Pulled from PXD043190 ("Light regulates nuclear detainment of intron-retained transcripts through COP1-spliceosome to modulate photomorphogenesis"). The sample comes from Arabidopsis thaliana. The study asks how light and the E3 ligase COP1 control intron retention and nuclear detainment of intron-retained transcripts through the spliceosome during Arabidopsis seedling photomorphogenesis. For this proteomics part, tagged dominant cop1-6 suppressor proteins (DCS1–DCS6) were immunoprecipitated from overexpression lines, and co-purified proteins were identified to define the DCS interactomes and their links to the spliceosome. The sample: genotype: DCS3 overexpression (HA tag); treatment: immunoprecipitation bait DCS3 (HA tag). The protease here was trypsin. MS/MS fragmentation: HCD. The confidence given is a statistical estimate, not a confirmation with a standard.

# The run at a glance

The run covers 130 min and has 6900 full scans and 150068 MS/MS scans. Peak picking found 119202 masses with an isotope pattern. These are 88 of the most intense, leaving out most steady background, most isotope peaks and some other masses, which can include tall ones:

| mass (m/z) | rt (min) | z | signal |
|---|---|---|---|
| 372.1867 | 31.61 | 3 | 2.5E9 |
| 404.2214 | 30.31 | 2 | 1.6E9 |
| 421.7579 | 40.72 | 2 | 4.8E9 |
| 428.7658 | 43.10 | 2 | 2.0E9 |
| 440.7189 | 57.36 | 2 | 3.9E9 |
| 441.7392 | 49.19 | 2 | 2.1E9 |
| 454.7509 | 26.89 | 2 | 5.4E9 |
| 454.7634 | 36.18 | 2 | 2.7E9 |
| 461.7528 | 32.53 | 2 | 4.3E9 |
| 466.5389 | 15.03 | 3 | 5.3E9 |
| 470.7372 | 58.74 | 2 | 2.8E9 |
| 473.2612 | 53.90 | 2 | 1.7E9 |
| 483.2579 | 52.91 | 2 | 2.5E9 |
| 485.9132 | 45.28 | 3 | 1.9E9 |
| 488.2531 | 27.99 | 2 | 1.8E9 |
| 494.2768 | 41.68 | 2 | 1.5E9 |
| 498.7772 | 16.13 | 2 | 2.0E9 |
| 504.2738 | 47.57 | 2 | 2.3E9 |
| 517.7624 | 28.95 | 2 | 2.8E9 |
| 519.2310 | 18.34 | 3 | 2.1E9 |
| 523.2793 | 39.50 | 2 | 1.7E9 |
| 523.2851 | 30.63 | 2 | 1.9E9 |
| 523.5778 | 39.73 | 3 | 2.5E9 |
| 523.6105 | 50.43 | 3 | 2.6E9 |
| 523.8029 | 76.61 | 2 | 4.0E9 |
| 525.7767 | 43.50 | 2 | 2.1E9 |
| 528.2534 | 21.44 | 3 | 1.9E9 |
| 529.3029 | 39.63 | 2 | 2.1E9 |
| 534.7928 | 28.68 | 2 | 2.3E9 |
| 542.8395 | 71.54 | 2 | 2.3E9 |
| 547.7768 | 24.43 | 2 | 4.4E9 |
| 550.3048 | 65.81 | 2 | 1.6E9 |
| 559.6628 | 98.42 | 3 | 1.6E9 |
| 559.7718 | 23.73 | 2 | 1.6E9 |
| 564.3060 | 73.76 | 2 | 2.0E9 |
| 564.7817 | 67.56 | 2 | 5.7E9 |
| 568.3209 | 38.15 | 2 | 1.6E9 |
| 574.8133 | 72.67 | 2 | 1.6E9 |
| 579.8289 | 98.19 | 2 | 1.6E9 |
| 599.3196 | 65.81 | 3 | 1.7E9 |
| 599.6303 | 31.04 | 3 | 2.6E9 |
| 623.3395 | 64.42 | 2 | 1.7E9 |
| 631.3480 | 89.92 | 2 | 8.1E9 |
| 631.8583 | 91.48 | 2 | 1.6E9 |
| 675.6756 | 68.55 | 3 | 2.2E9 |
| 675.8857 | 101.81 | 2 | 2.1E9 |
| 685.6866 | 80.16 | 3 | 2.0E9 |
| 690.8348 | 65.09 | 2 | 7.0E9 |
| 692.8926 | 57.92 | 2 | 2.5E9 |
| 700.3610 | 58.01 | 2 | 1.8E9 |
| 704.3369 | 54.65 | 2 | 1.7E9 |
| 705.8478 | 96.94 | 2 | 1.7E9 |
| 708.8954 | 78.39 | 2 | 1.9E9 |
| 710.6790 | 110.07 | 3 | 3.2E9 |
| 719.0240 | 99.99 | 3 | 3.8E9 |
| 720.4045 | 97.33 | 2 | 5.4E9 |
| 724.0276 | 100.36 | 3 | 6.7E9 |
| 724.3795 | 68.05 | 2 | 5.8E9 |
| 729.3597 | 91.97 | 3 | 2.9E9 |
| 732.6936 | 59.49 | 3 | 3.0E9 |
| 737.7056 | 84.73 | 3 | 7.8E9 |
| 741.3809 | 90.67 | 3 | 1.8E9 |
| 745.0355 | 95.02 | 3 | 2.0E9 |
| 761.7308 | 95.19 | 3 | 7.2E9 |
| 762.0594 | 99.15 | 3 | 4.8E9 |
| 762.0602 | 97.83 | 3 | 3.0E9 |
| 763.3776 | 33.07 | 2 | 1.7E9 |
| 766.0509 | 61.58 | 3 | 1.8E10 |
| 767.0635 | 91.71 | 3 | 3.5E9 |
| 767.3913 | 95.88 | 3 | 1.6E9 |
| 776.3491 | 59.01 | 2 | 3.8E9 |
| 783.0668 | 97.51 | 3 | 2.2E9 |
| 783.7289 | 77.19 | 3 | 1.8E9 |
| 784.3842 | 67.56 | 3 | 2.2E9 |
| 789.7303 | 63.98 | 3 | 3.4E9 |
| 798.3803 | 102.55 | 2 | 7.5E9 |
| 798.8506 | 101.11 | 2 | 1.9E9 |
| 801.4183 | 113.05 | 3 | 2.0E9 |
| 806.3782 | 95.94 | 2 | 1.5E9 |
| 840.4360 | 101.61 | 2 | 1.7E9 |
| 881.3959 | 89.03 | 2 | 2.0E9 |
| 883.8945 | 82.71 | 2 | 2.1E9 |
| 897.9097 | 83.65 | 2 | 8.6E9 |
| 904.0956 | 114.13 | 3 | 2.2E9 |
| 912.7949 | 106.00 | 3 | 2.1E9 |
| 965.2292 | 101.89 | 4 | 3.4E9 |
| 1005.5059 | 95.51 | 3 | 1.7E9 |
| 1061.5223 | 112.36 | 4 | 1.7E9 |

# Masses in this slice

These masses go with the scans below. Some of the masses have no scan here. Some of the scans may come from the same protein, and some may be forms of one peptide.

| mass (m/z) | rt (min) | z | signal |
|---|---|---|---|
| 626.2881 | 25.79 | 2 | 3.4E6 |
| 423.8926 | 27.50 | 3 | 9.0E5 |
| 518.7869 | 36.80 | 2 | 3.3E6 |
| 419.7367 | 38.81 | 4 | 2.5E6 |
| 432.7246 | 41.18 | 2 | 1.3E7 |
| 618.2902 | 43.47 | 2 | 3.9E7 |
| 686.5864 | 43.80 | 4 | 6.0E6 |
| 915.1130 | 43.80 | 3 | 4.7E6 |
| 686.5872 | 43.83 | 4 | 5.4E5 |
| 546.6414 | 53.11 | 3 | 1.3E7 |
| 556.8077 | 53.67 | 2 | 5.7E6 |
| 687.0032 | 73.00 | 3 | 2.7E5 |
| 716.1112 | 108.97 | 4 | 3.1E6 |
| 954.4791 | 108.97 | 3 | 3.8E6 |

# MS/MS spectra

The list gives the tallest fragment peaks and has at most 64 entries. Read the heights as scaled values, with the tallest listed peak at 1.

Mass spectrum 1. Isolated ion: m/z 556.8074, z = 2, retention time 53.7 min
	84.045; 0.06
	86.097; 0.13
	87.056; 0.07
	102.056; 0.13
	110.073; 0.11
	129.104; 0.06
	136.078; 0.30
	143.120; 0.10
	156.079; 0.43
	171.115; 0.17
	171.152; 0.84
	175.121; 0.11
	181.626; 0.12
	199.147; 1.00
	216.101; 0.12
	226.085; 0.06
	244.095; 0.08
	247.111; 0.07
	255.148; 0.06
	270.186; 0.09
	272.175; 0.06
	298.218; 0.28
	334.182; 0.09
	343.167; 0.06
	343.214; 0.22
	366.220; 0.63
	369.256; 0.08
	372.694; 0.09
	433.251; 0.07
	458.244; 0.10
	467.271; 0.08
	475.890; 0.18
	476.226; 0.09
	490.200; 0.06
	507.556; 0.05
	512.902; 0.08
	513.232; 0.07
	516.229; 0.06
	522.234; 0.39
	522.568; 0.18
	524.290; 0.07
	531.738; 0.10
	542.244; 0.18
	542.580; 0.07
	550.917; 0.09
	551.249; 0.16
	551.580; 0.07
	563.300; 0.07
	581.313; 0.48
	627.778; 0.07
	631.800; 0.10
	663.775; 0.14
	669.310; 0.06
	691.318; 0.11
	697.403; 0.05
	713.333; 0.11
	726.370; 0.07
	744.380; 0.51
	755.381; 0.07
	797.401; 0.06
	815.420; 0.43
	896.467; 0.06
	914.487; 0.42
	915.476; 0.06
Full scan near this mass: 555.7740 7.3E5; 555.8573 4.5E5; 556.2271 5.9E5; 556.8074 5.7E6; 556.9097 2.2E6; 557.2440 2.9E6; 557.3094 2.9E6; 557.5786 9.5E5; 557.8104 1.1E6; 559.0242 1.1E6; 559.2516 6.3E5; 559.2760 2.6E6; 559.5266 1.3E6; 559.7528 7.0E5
Candidate: VVVAYGGTPIH, high, 99%
What each peak is: [(86.097, "L/I immonium"), (110.073, "H immonium"), (136.078, "Y immonium"), (143.120, "int. VA-CO"), (156.079, "y(1)"), (171.115, "int. VA"), (171.152, "a(2)"), (199.147, "b(2)"), (216.101, "int. GGT"), (270.186, "int. VVA"), (298.218, "b(3)"), (334.182, "int. VAY"), (366.220, "y(3)"), (369.256, "b(4)"), (372.694, "y(7)++"), (433.251, "int. VVAY"), (467.271, "y(4)"), (524.290, "y(5)"), (563.300, "y(6)-H2O"), (581.313, "y(6)"), (726.370, "y(7)-H2O"), (744.380, "y(7)"), (797.401, "y(8)-H2O"), (815.420, "y(8)"), (896.467, "y(9)-H2O"), (914.487, "y(9)")]

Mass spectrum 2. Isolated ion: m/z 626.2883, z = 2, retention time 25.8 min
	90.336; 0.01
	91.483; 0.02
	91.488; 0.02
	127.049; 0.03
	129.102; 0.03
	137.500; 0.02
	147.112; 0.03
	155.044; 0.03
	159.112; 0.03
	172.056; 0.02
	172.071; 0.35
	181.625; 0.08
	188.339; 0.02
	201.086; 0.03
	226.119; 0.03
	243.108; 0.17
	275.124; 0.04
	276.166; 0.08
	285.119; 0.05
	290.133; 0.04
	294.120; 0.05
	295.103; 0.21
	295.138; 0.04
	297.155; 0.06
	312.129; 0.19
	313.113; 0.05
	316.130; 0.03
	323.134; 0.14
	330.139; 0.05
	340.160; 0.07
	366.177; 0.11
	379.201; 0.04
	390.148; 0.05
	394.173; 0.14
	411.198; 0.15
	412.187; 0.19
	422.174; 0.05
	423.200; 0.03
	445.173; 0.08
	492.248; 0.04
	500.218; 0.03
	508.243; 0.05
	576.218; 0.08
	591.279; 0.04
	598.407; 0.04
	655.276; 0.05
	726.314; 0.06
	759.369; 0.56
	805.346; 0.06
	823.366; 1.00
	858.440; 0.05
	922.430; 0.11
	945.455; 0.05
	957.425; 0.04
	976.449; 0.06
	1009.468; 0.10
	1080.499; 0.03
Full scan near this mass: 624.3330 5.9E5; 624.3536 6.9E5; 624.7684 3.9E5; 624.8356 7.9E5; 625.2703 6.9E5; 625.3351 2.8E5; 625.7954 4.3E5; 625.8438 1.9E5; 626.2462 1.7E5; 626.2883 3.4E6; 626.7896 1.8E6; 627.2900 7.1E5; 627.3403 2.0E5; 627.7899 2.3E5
Candidate: GNASVPAM(ox)EMTK, high, 98%
What each peak is: [(129.102, "y(1)-H2O"), (147.112, "y(1)"), (155.044, "b(2)-NH3"), (172.071, "b(2)"), (243.108, "b(3)"), (312.129, "b(4)-H2O"), (313.113, "b(4)-NH3"), (316.130, "int. PAM(ox)"), (330.139, "b(4)"), (379.201, "y(3)"), (411.198, "b(5)-H2O"), (412.187, "y(7)++"), (445.173, "int. PAM(ox)E"), (508.243, "y(4)"), (576.218, "int. PAM(ox)EM"), (591.279, "y(5)-CH4SO"), (655.276, "y(5)"), (726.314, "y(6)"), (759.369, "y(7)-CH4SO"), (823.366, "y(7)"), (858.440, "y(8)-CH4SO"), (922.430, "y(8)"), (1009.468, "y(9)"), (1080.499, "y(10)")]

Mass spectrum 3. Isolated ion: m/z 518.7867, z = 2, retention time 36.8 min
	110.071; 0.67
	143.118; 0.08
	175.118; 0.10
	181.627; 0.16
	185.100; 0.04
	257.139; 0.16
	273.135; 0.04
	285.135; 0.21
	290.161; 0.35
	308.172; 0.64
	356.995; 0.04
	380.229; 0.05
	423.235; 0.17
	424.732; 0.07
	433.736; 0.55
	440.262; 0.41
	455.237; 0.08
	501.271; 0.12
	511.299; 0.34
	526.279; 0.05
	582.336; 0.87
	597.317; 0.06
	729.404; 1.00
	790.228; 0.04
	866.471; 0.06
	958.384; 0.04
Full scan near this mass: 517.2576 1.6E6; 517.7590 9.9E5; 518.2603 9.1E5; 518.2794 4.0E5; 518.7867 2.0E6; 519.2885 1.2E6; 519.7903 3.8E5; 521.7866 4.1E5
Candidate: none found

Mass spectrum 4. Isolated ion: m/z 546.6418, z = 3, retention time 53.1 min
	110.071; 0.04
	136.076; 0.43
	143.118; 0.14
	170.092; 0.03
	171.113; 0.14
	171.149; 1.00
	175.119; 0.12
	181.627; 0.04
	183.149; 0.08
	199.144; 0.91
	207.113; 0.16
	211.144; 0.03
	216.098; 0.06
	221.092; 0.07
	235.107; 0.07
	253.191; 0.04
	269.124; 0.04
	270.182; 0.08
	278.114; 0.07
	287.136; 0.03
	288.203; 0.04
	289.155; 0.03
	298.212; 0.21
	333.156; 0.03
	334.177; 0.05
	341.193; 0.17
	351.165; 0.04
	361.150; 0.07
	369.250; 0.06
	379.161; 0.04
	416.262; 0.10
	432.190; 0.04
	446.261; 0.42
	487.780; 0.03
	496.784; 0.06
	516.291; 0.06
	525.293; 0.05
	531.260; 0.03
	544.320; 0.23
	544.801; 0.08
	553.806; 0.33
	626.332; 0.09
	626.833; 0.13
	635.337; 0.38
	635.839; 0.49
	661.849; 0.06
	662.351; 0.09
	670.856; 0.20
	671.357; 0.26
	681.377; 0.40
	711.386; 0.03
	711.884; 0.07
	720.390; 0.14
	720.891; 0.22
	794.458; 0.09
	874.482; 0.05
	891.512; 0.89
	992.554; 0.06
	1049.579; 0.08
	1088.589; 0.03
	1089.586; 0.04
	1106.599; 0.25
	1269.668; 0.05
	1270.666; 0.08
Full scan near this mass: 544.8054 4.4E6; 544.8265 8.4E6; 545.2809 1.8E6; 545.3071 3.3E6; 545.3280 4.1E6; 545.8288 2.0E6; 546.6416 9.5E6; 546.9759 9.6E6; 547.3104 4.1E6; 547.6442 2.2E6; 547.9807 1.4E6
Against scan 1, the neutral mass is about 525.30 Da heavier. The peaks in common include that scan's b(2), b(3) and b(4). Shifted by that mass: that scan's y(1) to 681.377 (y(5) here), y(3) to 891.512 (y(7) here), y(4) to 992.554 (y(8) here), y(5) to 1049.579 (y(9) here), y(6) to 1106.599 (y(10) here).
Candidate: VVVAYGGTPIHQQLR, high, 99%
What each peak is: [(110.071, "H immonium"), (136.076, "Y immonium"), (143.118, "int. VA-CO"), (171.113, "int. VA"), (171.149, "a(2)"), (175.119, "y(1)"), (183.149, "int. PI-CO"), (199.144, "b(2)"), (207.113, "int. AY-CO"), (211.144, "int. PI"), (216.098, "int. GGT"), (221.092, "int. YG"), (235.107, "int. AY"), (270.182, "int. VVA"), (278.114, "int. YGG"), (288.203, "y(2)"), (298.212, "b(3)"), (334.177, "int. VAY"), (341.193, "y(5)++"), (369.250, "b(4)"), (379.161, "int. YGGT"), (416.262, "y(3)"), (446.261, "y(7)++"), (487.780, "y(8)-H2O++"), (496.784, "y(8)++"), (516.291, "y(9)-H2O++"), (525.293, "y(9)++"), (544.320, "y(4)"), (544.801, "y(10)-H2O++"), (553.806, "y(10)++"), (626.332, "y(11)-H2O++"), (626.833, "y(11)-H2O++ M+1"), (635.337, "y(11)++"), (635.839, "y(11)++ M+1"), (661.849, "y(12)-H2O++"), (670.856, "y(12)++"), (671.357, "y(12)++ M+1"), (681.377, "y(5)"), (711.386, "y(13)-H2O++"), (711.884, "y(13)-NH3++"), (720.390, "y(13)++"), (720.891, "y(13)++ M+1"), (794.458, "y(6)"), (874.482, "y(7)-NH3"), (891.512, "y(7)"), (992.554, "y(8)"), (1049.579, "y(9)"), (1088.589, "y(10)-H2O"), (1089.586, "y(10)-NH3"), (1106.599, "y(10)"), (1269.668, "y(11)"), (1270.666, "y(11) M+1")]

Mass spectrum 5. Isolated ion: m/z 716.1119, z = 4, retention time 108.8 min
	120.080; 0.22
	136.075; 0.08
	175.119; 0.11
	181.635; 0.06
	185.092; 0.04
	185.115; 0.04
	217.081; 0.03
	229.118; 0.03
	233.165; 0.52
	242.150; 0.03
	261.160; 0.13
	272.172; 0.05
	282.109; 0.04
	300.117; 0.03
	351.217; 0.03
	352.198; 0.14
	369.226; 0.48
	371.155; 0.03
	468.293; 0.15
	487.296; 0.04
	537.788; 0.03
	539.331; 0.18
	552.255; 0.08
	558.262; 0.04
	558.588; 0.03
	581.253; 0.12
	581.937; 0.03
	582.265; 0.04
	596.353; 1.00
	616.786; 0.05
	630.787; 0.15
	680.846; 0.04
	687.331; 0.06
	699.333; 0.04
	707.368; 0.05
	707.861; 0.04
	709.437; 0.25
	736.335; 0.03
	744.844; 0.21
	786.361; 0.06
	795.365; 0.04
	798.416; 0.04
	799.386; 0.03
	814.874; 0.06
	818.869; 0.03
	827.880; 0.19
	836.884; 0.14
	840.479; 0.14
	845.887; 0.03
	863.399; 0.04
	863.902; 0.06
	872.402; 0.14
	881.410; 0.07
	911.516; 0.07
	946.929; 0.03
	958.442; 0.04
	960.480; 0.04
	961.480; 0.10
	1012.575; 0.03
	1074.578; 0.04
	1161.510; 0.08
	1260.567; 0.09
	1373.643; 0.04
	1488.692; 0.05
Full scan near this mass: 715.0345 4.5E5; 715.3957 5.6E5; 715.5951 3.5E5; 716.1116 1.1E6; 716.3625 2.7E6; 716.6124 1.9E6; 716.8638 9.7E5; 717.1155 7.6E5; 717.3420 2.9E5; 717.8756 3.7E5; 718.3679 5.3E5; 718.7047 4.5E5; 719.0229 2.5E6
Candidate: FIPSNTFAHYDQVLDTTAMLGAVPPR, fairly high, 90%
What each peak is: [(120.080, "F immonium"), (136.075, "Y immonium"), (175.119, "y(1)"), (185.092, "int. PS"), (185.115, "y(3)++"), (217.081, "int. DT"), (229.118, "int. LD"), (233.165, "a(2)"), (242.150, "int. LGA"), (261.160, "b(2)"), (272.172, "y(2)"), (351.217, "y(3)-H2O"), (352.198, "y(3)-NH3"), (369.226, "y(3)"), (468.293, "y(4)"), (539.331, "y(5)"), (596.353, "y(6)"), (709.437, "y(7)"), (840.479, "y(8)"), (911.516, "y(9)")]

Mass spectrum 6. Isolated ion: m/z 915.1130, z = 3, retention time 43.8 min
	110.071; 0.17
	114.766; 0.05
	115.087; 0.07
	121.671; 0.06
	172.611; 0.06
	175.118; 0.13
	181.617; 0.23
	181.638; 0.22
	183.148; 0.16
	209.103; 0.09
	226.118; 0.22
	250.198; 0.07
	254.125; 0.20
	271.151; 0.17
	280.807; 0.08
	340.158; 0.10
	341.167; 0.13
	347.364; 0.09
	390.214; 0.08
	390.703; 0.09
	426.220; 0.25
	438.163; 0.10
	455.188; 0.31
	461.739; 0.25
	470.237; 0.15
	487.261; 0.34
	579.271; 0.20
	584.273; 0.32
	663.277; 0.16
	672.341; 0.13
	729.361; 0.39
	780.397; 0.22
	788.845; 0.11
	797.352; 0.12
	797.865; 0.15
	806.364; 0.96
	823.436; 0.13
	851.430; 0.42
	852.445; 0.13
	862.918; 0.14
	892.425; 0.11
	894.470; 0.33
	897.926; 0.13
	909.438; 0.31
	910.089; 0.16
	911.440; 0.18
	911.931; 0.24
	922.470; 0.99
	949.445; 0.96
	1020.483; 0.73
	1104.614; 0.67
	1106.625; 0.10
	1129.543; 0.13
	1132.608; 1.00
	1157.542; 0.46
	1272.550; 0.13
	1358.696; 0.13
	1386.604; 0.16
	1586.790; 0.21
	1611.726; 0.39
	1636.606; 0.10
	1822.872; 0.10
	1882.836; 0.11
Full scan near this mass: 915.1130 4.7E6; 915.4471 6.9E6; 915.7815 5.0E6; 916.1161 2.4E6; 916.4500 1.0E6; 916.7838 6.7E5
Candidate: NRPSEPVAAPLPQNDHAGYGGQPAGSR, high, 99%
What each peak is: [(110.071, "H immonium"), (175.118, "y(1)"), (209.103, "int. HA"), (226.118, "int. PQ"), (254.125, "b(2)-NH3"), (271.151, "b(2)"), (340.158, "int. PQN"), (341.167, "b(6)++"), (390.703, "b(7)++"), (426.220, "b(8)++"), (455.188, "int. PQND"), (461.739, "b(9)++"), (470.237, "y(5)-NH3"), (487.261, "y(5)"), (579.271, "y(12)++"), (584.273, "b(5)"), (672.341, "y(7)"), (729.361, "y(8)"), (780.397, "b(7)"), (797.352, "y(16)-H2O++"), (806.364, "y(16)++"), (823.436, "a(8)"), (851.430, "b(8)"), (892.425, "y(9)"), (909.438, "precursor-NH3+++"), (911.440, "y(18)++"), (922.470, "b(9)"), (949.445, "y(10)"), (1020.483, "y(11)"), (1104.614, "a(11)"), (1132.608, "b(11)"), (1157.542, "y(12)"), (1386.604, "y(14)"), (1586.790, "b(15)"), (1611.726, "y(16)")]

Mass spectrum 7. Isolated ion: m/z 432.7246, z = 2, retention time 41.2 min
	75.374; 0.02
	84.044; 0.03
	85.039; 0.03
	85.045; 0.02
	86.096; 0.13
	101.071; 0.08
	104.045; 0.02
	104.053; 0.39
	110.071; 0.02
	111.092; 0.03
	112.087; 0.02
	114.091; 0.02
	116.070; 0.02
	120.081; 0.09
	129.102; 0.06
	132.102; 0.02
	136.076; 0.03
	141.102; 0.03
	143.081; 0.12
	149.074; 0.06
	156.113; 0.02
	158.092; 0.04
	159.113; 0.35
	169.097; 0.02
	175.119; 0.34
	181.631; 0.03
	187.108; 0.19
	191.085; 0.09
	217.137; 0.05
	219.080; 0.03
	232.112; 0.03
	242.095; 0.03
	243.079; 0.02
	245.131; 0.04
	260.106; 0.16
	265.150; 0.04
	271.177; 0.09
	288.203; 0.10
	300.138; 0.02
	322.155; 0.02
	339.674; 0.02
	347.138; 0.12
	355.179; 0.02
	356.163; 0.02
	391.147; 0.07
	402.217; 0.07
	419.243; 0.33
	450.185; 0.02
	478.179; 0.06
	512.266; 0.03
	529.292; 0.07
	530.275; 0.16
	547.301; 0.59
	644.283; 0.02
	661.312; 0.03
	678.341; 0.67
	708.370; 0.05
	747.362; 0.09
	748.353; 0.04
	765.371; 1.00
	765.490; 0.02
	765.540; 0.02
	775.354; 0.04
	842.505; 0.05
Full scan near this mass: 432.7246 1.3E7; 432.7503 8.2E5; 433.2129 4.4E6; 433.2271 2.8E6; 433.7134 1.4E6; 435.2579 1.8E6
Candidate: VSMQMIR, high, 99%
What each peak is: [(84.044, "Q-NH3 immonium"), (86.096, "L/I immonium"), (101.071, "Q immonium"), (104.053, "M immonium"), (112.087, "R-NH3 immonium"), (158.092, "y(1)-NH3"), (159.113, "a(2)"), (169.097, "b(2)-H2O"), (175.119, "y(1)"), (187.108, "b(2)"), (191.085, "int. SM-CO"), (217.137, "int. MI-CO"), (219.080, "int. SM"), (232.112, "int. MQ-CO"), (245.131, "int. MI"), (260.106, "int. MQ"), (271.177, "y(2)-NH3"), (288.203, "y(2)"), (300.138, "b(3)-H2O"), (339.674, "y(5)++"), (347.138, "int. SMQ"), (391.147, "int. MQM"), (402.217, "y(3)-NH3"), (419.243, "y(3)"), (478.179, "int. SMQM"), (529.292, "y(4)-H2O"), (530.275, "y(4)-NH3"), (547.301, "y(4)"), (661.312, "y(5)-NH3"), (678.341, "y(5)"), (747.362, "y(6)-H2O"), (748.353, "y(6)-NH3"), (765.371, "y(6)")]

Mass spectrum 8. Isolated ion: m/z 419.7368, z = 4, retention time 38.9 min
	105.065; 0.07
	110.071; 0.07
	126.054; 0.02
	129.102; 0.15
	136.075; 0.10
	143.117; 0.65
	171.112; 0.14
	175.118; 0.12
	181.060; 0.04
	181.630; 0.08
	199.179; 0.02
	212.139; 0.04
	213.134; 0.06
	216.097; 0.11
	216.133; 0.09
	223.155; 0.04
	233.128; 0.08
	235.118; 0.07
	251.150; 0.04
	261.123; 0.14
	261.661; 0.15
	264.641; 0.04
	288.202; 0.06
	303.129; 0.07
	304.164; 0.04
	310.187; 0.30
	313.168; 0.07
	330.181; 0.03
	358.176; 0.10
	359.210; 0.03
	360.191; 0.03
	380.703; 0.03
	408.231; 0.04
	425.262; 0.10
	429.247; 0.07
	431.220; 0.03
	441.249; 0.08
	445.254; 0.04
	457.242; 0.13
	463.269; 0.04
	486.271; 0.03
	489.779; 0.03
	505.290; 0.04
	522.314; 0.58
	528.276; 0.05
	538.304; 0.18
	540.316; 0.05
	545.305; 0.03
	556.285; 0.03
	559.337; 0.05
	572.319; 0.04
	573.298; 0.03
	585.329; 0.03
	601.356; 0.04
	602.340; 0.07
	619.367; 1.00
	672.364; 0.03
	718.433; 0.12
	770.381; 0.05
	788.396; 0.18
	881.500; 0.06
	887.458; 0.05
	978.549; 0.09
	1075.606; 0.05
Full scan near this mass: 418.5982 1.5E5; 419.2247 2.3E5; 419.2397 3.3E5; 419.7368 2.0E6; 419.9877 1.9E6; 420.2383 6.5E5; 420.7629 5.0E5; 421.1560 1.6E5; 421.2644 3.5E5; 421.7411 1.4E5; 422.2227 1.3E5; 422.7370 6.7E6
Candidate: AVSQSKPPYVPPHLR, high, 99%
What each peak is: [(110.071, "H immonium"), (136.075, "Y immonium"), (143.117, "a(2)"), (171.112, "b(2)"), (175.118, "y(1)"), (213.134, "y(3)++"), (216.097, "int. SQ"), (216.133, "int. SK"), (223.155, "int. HL-CO"), (233.128, "int. PY-CO"), (235.118, "int. PH"), (251.150, "int. HL"), (261.123, "int. PY"), (261.661, "y(4)++"), (288.202, "y(2)"), (303.129, "int. SQS"), (310.187, "y(5)++"), (358.176, "int. PPY"), (359.210, "y(9)+++"), (360.191, "int. PYV"), (408.231, "y(3)-NH3"), (425.262, "y(3)"), (441.249, "y(7)++"), (445.254, "int. PPHL"), (457.242, "int. PPYV"), (486.271, "int. KPPY"), (489.779, "y(8)++"), (505.290, "y(4)-NH3"), (522.314, "y(4)"), (538.304, "y(9)++"), (602.340, "y(5)-NH3"), (619.367, "y(5)"), (718.433, "y(6)"), (881.500, "y(7)"), (978.549, "y(8)"), (1075.606, "y(9)")]

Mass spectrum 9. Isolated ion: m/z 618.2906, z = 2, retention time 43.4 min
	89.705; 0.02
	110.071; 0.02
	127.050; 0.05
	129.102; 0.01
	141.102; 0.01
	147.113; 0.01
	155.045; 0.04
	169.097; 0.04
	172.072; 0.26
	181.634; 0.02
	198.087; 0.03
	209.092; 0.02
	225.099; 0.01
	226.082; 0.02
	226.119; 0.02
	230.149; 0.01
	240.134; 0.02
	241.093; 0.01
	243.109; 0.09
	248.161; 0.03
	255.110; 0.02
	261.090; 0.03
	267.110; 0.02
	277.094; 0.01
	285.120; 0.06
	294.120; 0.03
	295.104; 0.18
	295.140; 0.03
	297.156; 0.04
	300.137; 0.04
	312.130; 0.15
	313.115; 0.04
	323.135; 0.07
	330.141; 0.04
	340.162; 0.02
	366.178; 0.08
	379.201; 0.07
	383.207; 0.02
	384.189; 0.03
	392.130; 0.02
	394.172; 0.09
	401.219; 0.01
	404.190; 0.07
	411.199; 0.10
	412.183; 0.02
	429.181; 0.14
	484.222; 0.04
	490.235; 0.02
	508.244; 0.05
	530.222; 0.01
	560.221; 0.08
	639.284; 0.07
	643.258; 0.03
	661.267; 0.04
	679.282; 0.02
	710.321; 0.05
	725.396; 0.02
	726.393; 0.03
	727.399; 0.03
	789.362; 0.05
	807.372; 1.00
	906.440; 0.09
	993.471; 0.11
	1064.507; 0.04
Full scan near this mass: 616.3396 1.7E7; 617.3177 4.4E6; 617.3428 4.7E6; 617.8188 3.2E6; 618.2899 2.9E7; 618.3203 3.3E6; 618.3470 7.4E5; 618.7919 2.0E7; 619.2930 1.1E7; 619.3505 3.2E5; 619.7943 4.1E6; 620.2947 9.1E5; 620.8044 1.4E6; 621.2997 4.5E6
Against scan 2, this peptide measures about 16.00 Da lighter. Shared peaks include that scan's b(2), b(3), b(4), y(1), y(3) and y(4). Shifted by that mass, divided by the ion's charge: that scan's y(5) to 639.284, y(6) to 710.321, y(7) to 807.372, y(7)++ to 404.190, y(8) to 906.440.
Candidate: GNASVPAMEMTK, high, 99%
What each peak is: [(129.102, "y(1)-H2O"), (141.102, "int. PA-CO"), (147.113, "y(1)"), (155.045, "b(2)-NH3"), (169.097, "int. PA"), (172.072, "b(2)"), (225.099, "b(3)-H2O"), (226.082, "b(3)-NH3"), (230.149, "y(2)-H2O"), (243.109, "b(3)"), (248.161, "y(2)"), (261.090, "int. ME"), (300.137, "int. PAM"), (312.130, "b(4)-H2O"), (313.115, "b(4)-NH3"), (330.141, "b(4)"), (379.201, "y(3)"), (392.130, "int. MEM"), (404.190, "y(7)++"), (411.199, "b(5)-H2O"), (412.183, "b(5)-NH3"), (429.181, "int. PAME"), (490.235, "y(4)-H2O"), (508.244, "y(4)"), (560.221, "int. PAMEM"), (639.284, "y(5)"), (661.267, "int. PAMEMT"), (710.321, "y(6)"), (789.362, "y(7)-H2O"), (807.372, "y(7)"), (906.440, "y(8)"), (993.471, "y(9)"), (1064.507, "y(10)")]

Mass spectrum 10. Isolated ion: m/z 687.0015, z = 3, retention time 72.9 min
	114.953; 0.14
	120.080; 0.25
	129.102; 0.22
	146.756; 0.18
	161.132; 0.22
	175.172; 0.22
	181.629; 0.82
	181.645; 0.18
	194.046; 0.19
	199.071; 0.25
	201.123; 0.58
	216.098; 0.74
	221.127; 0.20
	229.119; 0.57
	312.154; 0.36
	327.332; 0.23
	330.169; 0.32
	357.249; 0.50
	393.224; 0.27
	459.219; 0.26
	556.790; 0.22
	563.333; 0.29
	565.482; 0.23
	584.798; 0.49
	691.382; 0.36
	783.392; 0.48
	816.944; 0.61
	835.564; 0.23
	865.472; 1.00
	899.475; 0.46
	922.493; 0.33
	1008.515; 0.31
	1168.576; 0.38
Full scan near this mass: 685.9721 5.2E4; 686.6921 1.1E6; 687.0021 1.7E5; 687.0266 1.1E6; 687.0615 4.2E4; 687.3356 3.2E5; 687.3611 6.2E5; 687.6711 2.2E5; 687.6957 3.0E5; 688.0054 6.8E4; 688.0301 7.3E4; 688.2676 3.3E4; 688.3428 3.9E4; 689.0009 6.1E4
Candidate: DLTFQNTAGPDAHQAVAFR, fairly high, 90%
What each peak is: [(120.080, "F immonium"), (201.123, "a(2)"), (216.098, "int. NT"), (229.119, "b(2)"), (312.154, "b(3)-H2O"), (330.169, "b(3)"), (393.224, "y(3)"), (459.219, "b(4)-H2O"), (563.333, "y(5)"), (584.798, "y(11)++"), (691.382, "y(6)"), (783.392, "y(15)-NH3++"), (899.475, "y(8)"), (1168.576, "y(11)")]

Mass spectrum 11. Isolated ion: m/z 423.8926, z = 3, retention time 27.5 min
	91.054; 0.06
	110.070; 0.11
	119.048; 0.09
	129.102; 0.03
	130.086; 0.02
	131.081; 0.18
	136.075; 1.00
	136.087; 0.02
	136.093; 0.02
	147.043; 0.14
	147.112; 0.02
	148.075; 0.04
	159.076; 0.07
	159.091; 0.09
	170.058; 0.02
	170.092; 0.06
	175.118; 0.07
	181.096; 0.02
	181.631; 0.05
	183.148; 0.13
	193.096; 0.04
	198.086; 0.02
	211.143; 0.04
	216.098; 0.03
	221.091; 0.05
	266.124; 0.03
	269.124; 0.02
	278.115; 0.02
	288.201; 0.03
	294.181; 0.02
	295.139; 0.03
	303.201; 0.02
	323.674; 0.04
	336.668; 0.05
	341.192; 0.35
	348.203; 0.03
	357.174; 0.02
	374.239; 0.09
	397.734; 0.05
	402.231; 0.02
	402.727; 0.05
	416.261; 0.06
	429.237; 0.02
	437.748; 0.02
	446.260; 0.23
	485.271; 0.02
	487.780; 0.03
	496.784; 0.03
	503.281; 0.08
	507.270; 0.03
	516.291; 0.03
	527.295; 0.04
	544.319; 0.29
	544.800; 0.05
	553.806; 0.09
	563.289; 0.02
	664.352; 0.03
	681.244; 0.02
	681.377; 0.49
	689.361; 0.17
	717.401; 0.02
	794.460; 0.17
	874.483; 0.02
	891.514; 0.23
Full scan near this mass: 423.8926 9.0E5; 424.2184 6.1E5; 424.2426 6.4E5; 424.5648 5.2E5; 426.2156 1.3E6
Compared with scan 4, the neutral mass is about 368.25 Da lighter. Recurring here: that scan's y(4), y(5), y(5)++, y(6), y(7), y(7)++, y(8)++ and y(10)++.
Candidate: YGGTPIHQQLR, high, 99%
What each peak is: [(110.070, "H immonium"), (131.081, "int. GT-CO"), (136.075, "Y immonium"), (136.093, "y(2)-NH3++"), (159.076, "int. GT"), (175.118, "y(1)"), (183.148, "int. PI-CO"), (193.096, "a(2)"), (198.086, "int. GGT-H2O"), (211.143, "int. PI"), (216.098, "int. GGT"), (221.091, "b(2)"), (266.124, "int. HQ"), (278.115, "b(3)"), (288.201, "y(2)"), (341.192, "y(5)++"), (348.203, "int. PIH"), (397.734, "y(6)++"), (416.261, "y(3)"), (437.748, "y(7)-NH3++"), (446.260, "y(7)++"), (487.780, "y(8)-H2O++"), (496.784, "y(8)++"), (507.270, "int. IHQQ"), (516.291, "y(9)-H2O++"), (527.295, "y(4)-NH3"), (544.319, "y(4)"), (544.800, "y(10)-H2O++"), (553.806, "y(10)++"), (664.352, "y(5)-NH3"), (681.377, "y(5)"), (717.401, "int. PIHQQL"), (794.460, "y(6)"), (874.483, "y(7)-NH3"), (891.514, "y(7)")]

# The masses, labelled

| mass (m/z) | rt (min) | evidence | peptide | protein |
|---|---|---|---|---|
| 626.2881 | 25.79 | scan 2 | GNASVPAM(ox)EMTK | MS1 (or a close relative) |
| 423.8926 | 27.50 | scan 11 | YGGTPIHQQLR | RH11 |
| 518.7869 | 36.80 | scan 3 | not assigned | - |
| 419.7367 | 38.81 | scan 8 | AVSQSKPPYVPPHLR | RH11 |
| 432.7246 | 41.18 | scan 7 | VSMQMIR | RH11 (or a close relative) |
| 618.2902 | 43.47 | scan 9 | GNASVPAMEMTK | MS1 (or a close relative) |
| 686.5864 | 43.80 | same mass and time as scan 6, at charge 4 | NRPSEPVAAPLPQNDHAGYGGQPAGSR | RH11 |
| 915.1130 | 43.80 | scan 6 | NRPSEPVAAPLPQNDHAGYGGQPAGSR | RH11 |
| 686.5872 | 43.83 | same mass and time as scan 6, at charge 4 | NRPSEPVAAPLPQNDHAGYGGQPAGSR | RH11 |
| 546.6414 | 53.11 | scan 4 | VVVAYGGTPIHQQLR | RH11 |
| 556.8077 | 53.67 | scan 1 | VVVAYGGTPIH | RH11 |
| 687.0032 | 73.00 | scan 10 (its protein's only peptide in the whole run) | DLTFQNTAGPDAHQAVAFR | PME51 (rests on one peptide) |
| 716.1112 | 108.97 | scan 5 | FIPSNTFAHYDQVLDTTAMLGAVPPR | MS1 |
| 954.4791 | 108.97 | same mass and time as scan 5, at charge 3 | FIPSNTFAHYDQVLDTTAMLGAVPPR | MS1 |

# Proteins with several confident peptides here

- Scans 1, 4, 6, 7, 8 and 11: 6 peptides of DEAD-box ATP-dependent RNA helicase 11 (RH11, Q8LA13). These scans cover residues 14-55, 260-274 and 299-305 of its 612 residues. 1 of the peptides could also come from a close relative.
- Scans 2, 5 and 9: 2 peptides of 5-methyltetrahydropteroyltriglutamate--homocysteine methyltransferase 1 (MS1, O50008). These scans cover residues 56-81 and 100-111 of its 765 residues. 1 of the peptides could also come from a close relative.